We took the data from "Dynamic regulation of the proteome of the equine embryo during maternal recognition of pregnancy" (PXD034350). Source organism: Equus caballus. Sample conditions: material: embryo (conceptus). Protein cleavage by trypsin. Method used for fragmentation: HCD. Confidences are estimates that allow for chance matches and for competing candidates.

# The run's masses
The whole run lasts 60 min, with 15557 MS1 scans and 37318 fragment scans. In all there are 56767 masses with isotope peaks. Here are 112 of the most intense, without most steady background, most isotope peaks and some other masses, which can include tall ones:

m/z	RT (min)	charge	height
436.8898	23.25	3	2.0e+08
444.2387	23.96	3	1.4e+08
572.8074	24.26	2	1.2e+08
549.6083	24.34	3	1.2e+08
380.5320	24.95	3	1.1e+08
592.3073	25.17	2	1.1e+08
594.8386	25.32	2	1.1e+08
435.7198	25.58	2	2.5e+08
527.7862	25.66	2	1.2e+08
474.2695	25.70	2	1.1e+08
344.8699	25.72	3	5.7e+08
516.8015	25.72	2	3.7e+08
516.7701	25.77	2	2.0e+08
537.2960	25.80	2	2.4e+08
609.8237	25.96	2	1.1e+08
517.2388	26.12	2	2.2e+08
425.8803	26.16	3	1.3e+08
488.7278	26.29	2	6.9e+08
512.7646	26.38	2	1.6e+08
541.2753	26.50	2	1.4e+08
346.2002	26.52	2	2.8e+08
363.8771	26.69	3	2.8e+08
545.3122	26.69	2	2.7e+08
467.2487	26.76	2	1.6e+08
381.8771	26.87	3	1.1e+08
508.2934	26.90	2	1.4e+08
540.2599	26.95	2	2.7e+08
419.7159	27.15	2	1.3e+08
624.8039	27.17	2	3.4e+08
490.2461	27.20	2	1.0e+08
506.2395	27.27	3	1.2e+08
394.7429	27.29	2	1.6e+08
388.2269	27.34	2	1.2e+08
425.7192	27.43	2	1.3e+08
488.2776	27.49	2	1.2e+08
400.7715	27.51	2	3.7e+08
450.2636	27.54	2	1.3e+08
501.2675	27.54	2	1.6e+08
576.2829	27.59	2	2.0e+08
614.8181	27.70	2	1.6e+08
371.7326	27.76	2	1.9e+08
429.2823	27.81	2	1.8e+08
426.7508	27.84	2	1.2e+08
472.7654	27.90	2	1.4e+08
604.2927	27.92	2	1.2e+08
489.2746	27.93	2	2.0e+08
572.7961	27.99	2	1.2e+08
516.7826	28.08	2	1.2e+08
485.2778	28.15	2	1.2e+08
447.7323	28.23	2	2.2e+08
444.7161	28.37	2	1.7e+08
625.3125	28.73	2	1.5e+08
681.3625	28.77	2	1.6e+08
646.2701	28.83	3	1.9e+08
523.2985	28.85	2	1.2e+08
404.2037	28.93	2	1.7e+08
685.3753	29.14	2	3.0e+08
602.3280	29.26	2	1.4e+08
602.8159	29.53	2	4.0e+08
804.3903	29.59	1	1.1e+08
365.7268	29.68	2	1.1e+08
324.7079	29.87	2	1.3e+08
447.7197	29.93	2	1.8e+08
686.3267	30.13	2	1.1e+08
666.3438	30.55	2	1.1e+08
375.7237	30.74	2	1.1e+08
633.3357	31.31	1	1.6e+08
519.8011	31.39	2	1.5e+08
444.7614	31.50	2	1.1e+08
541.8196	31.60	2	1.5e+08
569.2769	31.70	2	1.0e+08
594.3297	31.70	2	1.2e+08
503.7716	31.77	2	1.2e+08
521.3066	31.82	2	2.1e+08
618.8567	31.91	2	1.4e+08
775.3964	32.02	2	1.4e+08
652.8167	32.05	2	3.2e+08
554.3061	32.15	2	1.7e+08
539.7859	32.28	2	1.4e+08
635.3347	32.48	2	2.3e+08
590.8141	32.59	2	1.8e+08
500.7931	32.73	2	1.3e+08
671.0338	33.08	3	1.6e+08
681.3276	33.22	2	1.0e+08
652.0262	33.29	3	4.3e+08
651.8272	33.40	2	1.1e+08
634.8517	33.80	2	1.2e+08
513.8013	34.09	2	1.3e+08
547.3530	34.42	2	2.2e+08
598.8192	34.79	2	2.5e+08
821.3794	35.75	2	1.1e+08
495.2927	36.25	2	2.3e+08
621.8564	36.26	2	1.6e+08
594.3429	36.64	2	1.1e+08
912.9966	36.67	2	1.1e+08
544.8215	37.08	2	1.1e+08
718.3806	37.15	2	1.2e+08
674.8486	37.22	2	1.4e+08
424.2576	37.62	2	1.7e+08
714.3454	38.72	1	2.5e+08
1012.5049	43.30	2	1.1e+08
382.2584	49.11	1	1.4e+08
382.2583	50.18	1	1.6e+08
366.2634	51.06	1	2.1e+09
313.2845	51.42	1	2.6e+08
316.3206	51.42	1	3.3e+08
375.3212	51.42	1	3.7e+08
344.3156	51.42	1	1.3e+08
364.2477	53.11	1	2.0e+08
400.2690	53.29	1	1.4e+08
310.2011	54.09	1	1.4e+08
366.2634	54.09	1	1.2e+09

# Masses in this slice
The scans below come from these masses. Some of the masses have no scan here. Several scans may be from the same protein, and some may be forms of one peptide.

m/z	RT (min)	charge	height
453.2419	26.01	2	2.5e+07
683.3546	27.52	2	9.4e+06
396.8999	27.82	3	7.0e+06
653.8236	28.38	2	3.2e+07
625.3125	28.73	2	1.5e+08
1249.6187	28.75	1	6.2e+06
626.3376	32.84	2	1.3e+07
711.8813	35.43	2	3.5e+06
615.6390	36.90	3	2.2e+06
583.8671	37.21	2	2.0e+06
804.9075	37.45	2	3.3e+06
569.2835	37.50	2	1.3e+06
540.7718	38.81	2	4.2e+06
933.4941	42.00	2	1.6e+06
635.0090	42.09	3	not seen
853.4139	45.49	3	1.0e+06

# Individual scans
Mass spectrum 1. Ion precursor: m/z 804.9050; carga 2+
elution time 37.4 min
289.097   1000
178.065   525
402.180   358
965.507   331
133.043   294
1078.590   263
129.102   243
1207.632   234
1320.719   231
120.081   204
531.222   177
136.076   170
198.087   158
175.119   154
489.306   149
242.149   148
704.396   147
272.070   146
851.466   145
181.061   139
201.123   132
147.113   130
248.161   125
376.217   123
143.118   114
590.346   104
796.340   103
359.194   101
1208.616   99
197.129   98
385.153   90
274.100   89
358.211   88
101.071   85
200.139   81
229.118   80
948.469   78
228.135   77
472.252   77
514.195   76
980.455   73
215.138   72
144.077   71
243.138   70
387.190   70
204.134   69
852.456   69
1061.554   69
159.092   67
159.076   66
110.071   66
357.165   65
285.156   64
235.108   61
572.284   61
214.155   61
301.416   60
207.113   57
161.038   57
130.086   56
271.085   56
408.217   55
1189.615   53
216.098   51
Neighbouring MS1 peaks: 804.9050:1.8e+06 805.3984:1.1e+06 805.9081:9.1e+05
Assignments:
147.113	y1 +K
248.161	y2 +T
376.217	y3 +Q
489.306	y4 +L
590.346	y5 +T
704.396	y6 +N
851.466	y7 +F
965.507	y8 +N
1078.590	y9 +I
1207.632	y10 +E
1320.719	y11 +L
289.097	b2 +C(cam)Q
402.180	b3 +L
531.222	b4 +E
129.102	y1-H2O
130.086	y1-NH3
358.211	y3-H2O
359.194	y3-NH3
948.469	y8-NH3
1061.554	y9-NH3
1189.615	y10-H2O
271.085	b2-H2O
272.070	b2-NH3
385.153	b3-NH3
514.195	b4-NH3
133.043	a1
197.129	TL-H2O internal
198.087	NT-H2O internal
200.139	IN-CO internal
214.155	QL-CO internal
215.138	TL internal
216.098	NT internal
228.135	IN internal
242.149	QL internal
101.071	imm. Q
120.081	imm. F
Likeliest peptide: C(cam)QLEINFNTLQTK
ID confidence: confident, 99%

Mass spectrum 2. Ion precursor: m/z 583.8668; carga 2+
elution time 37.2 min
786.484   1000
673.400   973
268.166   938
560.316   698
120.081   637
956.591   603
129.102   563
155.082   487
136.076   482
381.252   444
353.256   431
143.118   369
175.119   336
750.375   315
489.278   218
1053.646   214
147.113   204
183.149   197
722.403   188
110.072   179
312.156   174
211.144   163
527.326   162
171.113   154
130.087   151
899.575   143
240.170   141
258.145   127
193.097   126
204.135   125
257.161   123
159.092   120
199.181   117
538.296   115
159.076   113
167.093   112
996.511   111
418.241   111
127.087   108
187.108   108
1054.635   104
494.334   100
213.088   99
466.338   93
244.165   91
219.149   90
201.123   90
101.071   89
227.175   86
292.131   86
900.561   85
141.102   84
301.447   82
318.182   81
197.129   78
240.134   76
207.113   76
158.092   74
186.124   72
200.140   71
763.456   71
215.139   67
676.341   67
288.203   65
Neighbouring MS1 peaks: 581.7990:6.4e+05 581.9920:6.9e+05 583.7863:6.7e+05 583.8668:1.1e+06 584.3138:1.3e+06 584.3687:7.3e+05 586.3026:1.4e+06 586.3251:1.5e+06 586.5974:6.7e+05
Assignments:
175.119	y1 +R
418.241	y4 +SGV
489.278	y5 +A
560.316	y6 +A
673.400	y7 +I
786.484	y8 +I
899.575	y9 +I
956.591	y10 +G
1053.646	y11 +P
527.326	y11^2
211.144	b2 +IP
268.166	b3 +G
381.252	b4 +I
494.334	b5 +I
158.092	y1-NH3
257.161	y2-NH3
183.149	a2
240.170	a3
353.256	a4
466.338	a5
127.087	PG-CO internal
143.118	GI-CO internal
155.082	PG internal
159.076	AS internal
171.113	GI internal
199.181	II-CO internal
227.175	II internal
Likeliest peptide: IPGIIIAASGVR
ID confidence: confident, 99%

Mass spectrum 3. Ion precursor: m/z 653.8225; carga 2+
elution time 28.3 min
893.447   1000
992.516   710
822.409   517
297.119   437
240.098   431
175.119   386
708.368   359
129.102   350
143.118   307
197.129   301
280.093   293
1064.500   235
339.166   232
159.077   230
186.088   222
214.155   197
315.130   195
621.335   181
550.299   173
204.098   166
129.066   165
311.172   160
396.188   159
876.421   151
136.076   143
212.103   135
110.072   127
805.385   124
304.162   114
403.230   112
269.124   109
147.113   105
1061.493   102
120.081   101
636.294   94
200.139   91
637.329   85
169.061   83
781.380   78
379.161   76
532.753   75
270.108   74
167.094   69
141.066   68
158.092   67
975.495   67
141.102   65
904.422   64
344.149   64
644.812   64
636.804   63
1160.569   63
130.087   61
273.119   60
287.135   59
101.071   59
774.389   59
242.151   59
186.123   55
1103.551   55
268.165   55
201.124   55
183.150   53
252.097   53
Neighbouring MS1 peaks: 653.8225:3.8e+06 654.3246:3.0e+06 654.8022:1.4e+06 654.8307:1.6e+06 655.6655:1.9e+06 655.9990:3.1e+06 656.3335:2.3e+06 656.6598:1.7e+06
Assignments:
175.119	y1 +R
304.162	y2 +E
403.230	y3 +V
550.299	y4 +F
621.335	y5 +A
311.172	y5^2
708.368	y6 +S
822.409	y7 +N
893.447	y8 +A
992.516	y9 +V
315.130	b2 +E(cam)Q
904.422	b8
158.092	y1-NH3
805.385	y7-NH3
876.421	y8-NH3
975.495	y9-NH3
1103.551	y10-NH3
297.119	b2-H2O
396.188	b3-H2O
159.077	a1
287.135	a2
644.812	precursor-H2O^2
186.088	AN internal
273.119	ANS internal
101.071	imm. Q
120.081	imm. F
Likeliest peptide: E(cam)QVANSAFVER
ID confidence: tentative, 50%
Runners-up: (cam)-EQVANSAFVER [doubtful, 20%]; something else [doubtful, 30%]

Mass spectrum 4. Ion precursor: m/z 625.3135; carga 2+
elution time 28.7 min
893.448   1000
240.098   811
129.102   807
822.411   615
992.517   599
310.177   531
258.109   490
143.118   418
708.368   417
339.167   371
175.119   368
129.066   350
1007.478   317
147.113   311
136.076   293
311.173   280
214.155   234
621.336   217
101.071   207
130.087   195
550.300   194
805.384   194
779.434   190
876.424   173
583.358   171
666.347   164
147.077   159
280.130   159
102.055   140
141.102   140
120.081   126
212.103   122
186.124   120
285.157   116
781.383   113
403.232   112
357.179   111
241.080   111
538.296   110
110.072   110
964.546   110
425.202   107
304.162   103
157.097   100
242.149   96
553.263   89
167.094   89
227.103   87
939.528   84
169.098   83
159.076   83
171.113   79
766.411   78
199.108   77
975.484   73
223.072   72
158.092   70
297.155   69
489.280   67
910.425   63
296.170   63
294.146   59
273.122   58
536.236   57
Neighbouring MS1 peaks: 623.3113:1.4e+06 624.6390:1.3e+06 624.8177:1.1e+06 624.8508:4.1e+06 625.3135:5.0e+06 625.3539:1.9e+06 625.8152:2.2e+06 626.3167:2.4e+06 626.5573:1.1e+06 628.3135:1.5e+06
Assignments:
175.119	y1 +R
304.162	y2 +E
403.232	y3 +V
550.300	y4 +F
621.336	y5 +A
311.173	y5^2
708.368	y6 +S
822.411	y7 +N
893.448	y8 +A
992.517	y9 +V
258.109	b2 +EQ
357.179	b3 +V
158.092	y1-NH3
805.384	y7-NH3
876.424	y8-NH3
975.484	y9-NH3
240.098	b2-H2O
241.080	b2-NH3
339.167	b3-H2O
102.055	a1
143.118	VA-CO internal
159.076	SA internal
171.113	VA internal
273.122	ANS internal
285.157	VAN internal
101.071	imm. Q
120.081	imm. F
Likeliest peptide: EQVANSAFVER
ID confidence: confident, 99%

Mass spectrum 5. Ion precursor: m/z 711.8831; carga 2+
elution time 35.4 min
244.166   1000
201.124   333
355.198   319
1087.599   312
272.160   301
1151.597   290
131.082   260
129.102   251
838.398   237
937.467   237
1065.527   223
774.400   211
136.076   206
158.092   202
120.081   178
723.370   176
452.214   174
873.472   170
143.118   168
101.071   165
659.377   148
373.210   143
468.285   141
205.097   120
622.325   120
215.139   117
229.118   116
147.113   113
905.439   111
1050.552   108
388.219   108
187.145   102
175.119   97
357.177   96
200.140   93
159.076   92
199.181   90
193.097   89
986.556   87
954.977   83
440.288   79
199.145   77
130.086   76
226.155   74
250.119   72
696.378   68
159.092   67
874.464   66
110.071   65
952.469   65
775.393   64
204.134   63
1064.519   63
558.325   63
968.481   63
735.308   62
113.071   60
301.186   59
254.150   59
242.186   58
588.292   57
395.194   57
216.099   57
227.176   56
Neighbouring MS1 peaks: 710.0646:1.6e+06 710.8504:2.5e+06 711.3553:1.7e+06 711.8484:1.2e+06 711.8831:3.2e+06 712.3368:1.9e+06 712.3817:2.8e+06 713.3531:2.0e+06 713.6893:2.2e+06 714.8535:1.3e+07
Assignments:
147.113	y1 +K
395.194	y3 +M(ox)T
452.214	y4 +G
622.325	y6 +GI
723.370	y7 +T
838.398	y8 +D
937.467	y9 +V
1050.552	y10 +I
1151.597	y11 +T
159.076	b1 +(cam)-T
272.160	b2 +L
373.210	b3 +T
129.102	y1-H2O
130.086	y1-NH3
388.219	y4-CH4SO
558.325	y6-CH4SO
774.400	y8-CH4SO
873.472	y9-CH4SO
986.556	y10-CH4SO
1087.599	y11-CH4SO
254.150	b2-H2O
355.198	b3-H2O
468.285	b4-H2O
131.082	a1
244.166	a2
187.145	LT-CO internal
215.139	LT internal
Likeliest peptide: (cam)-TLTIVDTGIGM(ox)TK
ID confidence: tentative, 45%
Runners-up: (cam)-TLTLVDTGIGM(ox)TK [tentative, 45%]

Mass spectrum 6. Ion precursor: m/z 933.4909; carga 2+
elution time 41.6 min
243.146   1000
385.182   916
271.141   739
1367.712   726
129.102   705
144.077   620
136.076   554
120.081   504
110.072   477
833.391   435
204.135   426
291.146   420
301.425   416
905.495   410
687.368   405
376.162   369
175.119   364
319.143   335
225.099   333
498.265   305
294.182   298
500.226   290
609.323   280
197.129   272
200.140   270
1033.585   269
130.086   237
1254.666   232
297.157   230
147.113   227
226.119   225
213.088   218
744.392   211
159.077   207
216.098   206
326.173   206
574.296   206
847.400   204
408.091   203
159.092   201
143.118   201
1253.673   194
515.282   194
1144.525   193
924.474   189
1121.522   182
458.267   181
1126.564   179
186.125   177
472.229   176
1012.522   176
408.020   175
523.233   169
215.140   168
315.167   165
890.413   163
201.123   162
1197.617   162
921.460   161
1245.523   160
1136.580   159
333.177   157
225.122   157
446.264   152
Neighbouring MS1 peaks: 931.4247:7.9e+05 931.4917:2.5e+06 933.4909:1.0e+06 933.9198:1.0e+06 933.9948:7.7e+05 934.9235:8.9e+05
Assignments:
147.113	y1 +K
333.177	y2 +E(cam)
446.264	y3 +L
609.323	y4 +Y
1033.585	y8
1253.673	y10 +GY
225.099	b2 +HS
500.226	b4 +QF
833.391	b7 +IGY
129.102	y1-H2O
130.086	y1-NH3
315.167	y2-H2O
1126.564	b10-H2O
472.229	a4
924.474	precursor-H2O^2
110.072	imm. H
120.081	imm. F
136.076	imm. Y
1254.666	y10 isotope
Likeliest peptide: HSQFIGYPITLYLE(cam)K
ID confidence: leaning, 75%
Runners-up: something else [doubtful, 25%]

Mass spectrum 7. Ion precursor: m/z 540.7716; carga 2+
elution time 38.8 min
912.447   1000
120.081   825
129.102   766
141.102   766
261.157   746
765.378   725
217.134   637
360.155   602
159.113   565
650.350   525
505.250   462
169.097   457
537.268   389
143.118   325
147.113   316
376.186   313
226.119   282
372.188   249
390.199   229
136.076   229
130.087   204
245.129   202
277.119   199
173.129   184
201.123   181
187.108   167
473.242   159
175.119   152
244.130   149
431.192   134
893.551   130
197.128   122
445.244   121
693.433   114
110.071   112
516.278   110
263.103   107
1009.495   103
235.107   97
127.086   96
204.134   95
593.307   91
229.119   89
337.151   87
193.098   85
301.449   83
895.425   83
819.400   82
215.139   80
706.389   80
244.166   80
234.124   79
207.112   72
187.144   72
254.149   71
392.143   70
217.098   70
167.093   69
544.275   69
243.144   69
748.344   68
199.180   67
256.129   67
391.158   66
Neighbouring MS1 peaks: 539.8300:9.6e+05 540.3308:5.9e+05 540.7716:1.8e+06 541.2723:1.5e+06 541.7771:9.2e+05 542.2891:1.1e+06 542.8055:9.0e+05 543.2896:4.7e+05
Assignments:
147.113	y1 +K
261.157	y2 +N
390.199	y3 +E
537.268	y4 +F
650.350	y5 +L
765.378	y6 +D
912.447	y7 +F
1009.495	y8 +P
505.250	y8^2
169.097	b2 +AP
431.192	b4 +FD
544.275	b5 +L
129.102	y1-H2O
130.087	y1-NH3
243.144	y2-H2O
244.130	y2-NH3
372.188	y3-H2O
748.344	y6-NH3
895.425	y7-NH3
141.102	a2
516.278	a5
201.123	DL-CO internal
217.134	PF-CO internal
229.119	DL internal
235.107	FD-CO internal
245.129	PF internal
263.103	FD internal
277.119	FE internal
360.155	PFD internal
376.186	FDL internal
391.158	FEN internal
473.242	PFDL internal
120.081	imm. F
Likeliest peptide: APFDLFENK
ID confidence: confident, 99%

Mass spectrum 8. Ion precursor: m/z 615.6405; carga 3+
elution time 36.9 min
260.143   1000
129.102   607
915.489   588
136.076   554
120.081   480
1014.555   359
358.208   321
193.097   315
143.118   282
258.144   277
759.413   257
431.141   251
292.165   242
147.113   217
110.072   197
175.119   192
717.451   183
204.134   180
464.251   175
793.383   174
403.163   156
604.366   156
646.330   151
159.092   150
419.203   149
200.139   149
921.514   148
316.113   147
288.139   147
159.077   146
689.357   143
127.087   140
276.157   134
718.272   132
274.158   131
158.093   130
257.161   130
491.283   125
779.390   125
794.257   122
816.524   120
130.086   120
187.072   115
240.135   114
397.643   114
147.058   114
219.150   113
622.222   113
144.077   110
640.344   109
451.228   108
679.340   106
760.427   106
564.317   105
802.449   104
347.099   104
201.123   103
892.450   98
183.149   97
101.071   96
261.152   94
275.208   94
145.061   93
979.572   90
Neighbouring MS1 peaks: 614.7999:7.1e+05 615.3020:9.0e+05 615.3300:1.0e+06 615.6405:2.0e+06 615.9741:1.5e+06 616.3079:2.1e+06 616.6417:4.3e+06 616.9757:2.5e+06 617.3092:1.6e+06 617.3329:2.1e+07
Assignments:
147.113	y1 +K
276.157	y2 +E
915.489	y8
1014.555	y9 +V
564.317	y10^2 +I
779.390	y14^2
288.139	b2 +(carb)-ML
403.163	b3 +D
718.272	b6 +AED
679.340	b12^2
129.102	y1-H2O
130.086	y1-NH3
258.144	y2-H2O
147.058	a1
260.143	a2
316.113	DAE internal
431.141	DAED internal
Likeliest peptide: (carb)-MLDAEDIVGTLRPDEK
ID confidence: fairly confident, 85%
Runners-up: something else [doubtful, 15%]

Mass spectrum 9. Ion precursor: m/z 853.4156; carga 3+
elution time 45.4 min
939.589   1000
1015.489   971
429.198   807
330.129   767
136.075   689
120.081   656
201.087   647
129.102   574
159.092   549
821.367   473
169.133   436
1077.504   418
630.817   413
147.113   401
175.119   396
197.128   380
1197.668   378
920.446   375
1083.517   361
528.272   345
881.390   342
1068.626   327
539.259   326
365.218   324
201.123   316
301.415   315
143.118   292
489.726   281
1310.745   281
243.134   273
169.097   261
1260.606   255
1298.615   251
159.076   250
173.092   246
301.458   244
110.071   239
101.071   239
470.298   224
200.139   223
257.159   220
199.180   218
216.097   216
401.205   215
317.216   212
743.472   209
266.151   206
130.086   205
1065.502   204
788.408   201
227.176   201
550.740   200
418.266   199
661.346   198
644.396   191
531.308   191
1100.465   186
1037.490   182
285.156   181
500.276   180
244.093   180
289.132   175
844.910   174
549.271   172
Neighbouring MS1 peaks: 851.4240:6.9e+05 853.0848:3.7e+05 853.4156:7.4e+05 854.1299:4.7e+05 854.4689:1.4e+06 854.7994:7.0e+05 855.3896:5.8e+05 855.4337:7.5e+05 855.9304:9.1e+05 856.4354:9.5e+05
Assignments:
147.113	y1 +K
317.216	y3 +GL
418.266	y4 +T
661.346	y6 +DQ
821.367	y7 +C(cam)
920.446	y8 +V
1083.517	y9 +Y
1298.615	y11 +SQ
1015.489	y18^2
201.087	b2 +AE
330.129	b3 +E
429.198	b4 +V
528.272	b5 +V
129.102	y1-H2O
130.086	y1-NH3
201.123	y4-NH3^2
1065.502	y9-H2O
173.092	a2
401.205	a4
266.151	PPA internal
365.218	VPPA internal
101.071	imm. Q
120.081	imm. F
136.075	imm. Y
Likeliest peptide: AEEVVPPAVYGFSQYVC(cam)DQTGLK isolated at M+1
ID confidence: confident, 99%

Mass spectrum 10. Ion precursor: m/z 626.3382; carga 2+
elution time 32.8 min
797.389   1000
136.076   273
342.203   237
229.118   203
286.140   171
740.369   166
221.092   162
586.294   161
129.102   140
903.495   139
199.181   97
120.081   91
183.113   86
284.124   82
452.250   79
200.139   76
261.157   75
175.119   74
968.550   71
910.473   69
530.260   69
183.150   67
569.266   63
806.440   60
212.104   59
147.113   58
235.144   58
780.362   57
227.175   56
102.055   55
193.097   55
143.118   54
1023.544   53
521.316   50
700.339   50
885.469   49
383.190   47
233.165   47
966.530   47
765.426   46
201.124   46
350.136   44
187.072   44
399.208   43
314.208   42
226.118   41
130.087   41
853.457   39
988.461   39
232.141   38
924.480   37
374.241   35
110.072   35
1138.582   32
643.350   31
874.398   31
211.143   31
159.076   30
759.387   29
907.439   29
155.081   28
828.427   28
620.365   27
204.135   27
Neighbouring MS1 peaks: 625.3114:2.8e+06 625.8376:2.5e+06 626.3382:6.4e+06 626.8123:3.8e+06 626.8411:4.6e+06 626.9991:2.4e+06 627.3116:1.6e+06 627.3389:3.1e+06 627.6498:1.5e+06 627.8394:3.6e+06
Assignments:
175.119	y1 +R
586.294	y4 +PQE(cam)
700.339	y5 +N
797.389	y6 +P
910.473	y7 +I
1138.582	y9 +DI
229.118	b2 +ID
342.203	b3 +I
569.266	y4-NH3
780.362	y6-NH3
201.124	a2
314.208	a3
Likeliest peptide: IDIIPNPQE(cam)R
ID confidence: leaning, 70%
Runners-up: something else [doubtful, 30%]

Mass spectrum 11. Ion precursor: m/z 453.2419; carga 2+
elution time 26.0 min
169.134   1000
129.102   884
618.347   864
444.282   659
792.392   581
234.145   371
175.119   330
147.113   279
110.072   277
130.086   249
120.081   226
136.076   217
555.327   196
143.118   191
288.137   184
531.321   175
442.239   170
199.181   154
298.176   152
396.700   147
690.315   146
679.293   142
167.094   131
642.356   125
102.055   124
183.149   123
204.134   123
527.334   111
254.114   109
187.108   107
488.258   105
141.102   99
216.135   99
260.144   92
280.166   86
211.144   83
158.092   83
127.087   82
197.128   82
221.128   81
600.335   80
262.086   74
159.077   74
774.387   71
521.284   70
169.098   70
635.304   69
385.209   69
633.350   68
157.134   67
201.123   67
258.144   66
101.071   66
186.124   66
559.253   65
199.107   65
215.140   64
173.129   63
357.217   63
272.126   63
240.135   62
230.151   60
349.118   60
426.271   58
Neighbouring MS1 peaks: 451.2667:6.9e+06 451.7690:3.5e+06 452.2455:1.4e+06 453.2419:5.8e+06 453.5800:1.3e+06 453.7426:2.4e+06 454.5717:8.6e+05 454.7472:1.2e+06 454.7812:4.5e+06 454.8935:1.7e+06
Assignments: none
Likeliest peptide: not identified

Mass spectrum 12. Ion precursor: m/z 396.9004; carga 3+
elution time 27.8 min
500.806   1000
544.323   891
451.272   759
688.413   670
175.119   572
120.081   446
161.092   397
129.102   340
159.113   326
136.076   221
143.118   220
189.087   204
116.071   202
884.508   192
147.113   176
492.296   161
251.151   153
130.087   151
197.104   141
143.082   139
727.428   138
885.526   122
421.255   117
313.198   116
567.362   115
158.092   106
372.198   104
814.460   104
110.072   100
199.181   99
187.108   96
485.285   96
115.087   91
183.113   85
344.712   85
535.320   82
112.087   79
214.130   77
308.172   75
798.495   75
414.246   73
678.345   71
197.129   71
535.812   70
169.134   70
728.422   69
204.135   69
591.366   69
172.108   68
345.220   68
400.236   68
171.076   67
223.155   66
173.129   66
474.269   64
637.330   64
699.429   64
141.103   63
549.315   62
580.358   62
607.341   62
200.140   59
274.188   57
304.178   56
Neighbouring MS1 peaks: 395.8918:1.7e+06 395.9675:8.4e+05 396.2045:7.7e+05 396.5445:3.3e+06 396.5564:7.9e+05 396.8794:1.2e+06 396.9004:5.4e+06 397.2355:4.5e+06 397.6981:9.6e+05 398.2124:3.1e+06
Assignments:
175.119	y1 +R
274.188	y2 +V
421.255	y3 +F
492.296	y4 +A
591.366	y5 +V
688.413	y6 +P
344.712	y6^2
451.272	y8^2 +GR
500.806	y9^2 +V
544.323	y10^2 +S
189.087	b2 +TS
158.092	y1-NH3
414.246	y7-NH3^2
884.508	y8-NH3
535.320	y10-H2O^2
535.812	y10-NH3^2
171.076	b2-H2O
161.092	a2
159.113	SV-CO internal
169.134	PV-CO internal
187.108	SV internal
197.129	PV internal
214.130	GR internal
313.198	VGR internal
112.087	imm. R-NH3
120.081	imm. F
Likeliest peptide: TSVGRPVAFVR
ID confidence: confident, 99%

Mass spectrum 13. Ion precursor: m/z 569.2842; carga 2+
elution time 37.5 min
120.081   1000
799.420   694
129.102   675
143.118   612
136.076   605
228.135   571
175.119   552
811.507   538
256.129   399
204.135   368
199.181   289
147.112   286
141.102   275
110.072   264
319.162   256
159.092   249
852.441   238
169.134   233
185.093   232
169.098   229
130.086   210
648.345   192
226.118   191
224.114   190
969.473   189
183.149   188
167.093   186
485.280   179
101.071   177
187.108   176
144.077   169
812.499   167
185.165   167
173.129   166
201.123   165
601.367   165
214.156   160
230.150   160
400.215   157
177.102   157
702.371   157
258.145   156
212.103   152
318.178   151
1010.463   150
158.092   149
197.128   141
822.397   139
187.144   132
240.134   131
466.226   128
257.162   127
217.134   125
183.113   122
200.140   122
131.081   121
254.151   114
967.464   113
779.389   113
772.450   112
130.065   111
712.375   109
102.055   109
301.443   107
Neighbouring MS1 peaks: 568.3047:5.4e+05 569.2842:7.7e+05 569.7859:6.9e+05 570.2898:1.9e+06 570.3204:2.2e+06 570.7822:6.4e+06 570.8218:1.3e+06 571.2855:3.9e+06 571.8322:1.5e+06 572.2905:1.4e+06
Assignments: none
Likeliest peptide: not identified

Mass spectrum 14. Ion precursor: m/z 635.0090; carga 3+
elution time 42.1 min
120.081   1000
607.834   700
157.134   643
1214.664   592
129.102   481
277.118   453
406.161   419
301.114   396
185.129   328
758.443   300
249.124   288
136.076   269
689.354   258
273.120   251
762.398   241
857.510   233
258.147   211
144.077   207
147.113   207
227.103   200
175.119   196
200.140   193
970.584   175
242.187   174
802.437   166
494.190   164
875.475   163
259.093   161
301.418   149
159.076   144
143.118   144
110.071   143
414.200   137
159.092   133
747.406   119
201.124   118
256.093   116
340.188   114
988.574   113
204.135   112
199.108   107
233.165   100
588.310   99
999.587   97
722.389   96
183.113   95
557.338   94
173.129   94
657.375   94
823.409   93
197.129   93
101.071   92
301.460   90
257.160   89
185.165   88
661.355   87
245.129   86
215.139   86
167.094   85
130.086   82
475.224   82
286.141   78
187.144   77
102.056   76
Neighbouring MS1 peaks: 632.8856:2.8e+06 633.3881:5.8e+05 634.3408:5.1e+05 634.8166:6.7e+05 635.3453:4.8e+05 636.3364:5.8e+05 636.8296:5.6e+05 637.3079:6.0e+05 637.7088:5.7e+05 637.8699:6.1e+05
Assignments:
147.113	y1 +K
661.355	y5
762.398	y6 +T
875.475	y7 +L
988.574	y8 +L
1214.664	y10 +PE
607.834	y10^2
657.375	y11^2 +V
185.129	b2 +AL
689.354	b6
129.102	y1-H2O
130.086	y1-NH3
157.134	a2
340.188	PEL internal
406.161	FEE internal
102.056	imm. E
120.081	imm. F
Likeliest peptide: ALFEEVPELLTE(cam)AEKK
ID confidence: doubtful, 30%
Runners-up: ALFEEVPELLTEAE(cam)KK [doubtful, 30%]; ALFEEVPELLTEAEK(cam)K [doubtful, 15%]; something else [doubtful, 25%]

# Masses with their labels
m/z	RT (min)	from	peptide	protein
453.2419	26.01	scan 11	unlabelled	-
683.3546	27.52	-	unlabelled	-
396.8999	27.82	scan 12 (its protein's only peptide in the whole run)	TSVGRPVAFVR	SLIRP (rests on one peptide)
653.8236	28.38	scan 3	E(cam)QVANSAFVER (uncertain)	HSP90AB1, if the peptide is right
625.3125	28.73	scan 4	EQVANSAFVER	HSP90AB1
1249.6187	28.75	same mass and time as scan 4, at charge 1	EQVANSAFVER	HSP90AB1
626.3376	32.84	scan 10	IDIIPNPQE(cam)R (uncertain)	HSP90AB1, if the peptide is right
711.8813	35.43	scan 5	(cam)-TLTIVDTGIGM(ox)TK (I or L uncertain)	HSP90AB1 (or a close relative)
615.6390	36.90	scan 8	(carb)-MLDAEDIVGTLRPDEK	ACTN4
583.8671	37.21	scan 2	IPGIIIAASGVR	MCM5
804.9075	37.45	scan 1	C(cam)QLEINFNTLQTK	ACTN4
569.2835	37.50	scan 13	unlabelled	-
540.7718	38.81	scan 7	APFDLFENK	HSP90AB1
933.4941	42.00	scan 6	HSQFIGYPITLYLE(cam)K (uncertain)	HSP90AB1, if the peptide is right
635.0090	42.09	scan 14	ALFEEVPELLTE(cam)AEKK (only a guess)	ATIC, if the peptide is right
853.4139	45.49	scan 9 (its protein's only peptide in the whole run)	AEEVVPPAVYGFSQYVC(cam)DQTGLK isolated at M+1	MICOS13 (rests on one peptide)

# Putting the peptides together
- Scans 1 and 8: 2 peptides of F-actin cross-linking protein (ACTN4, A0A3Q2GVL2). These scans cover residues 240-255 and 351-363 of its 906 residues.
- Scans 4, 5 and 7: 3 peptides of Heat shock protein HSP 90-beta (HSP90AB1, Q9GKX8). These scans cover residues 83-95, 339-347 and 492-502 of its 724 residues. 1 of the peptides could also come from a close relative. Scans 3, 6 and 10 may belong here too.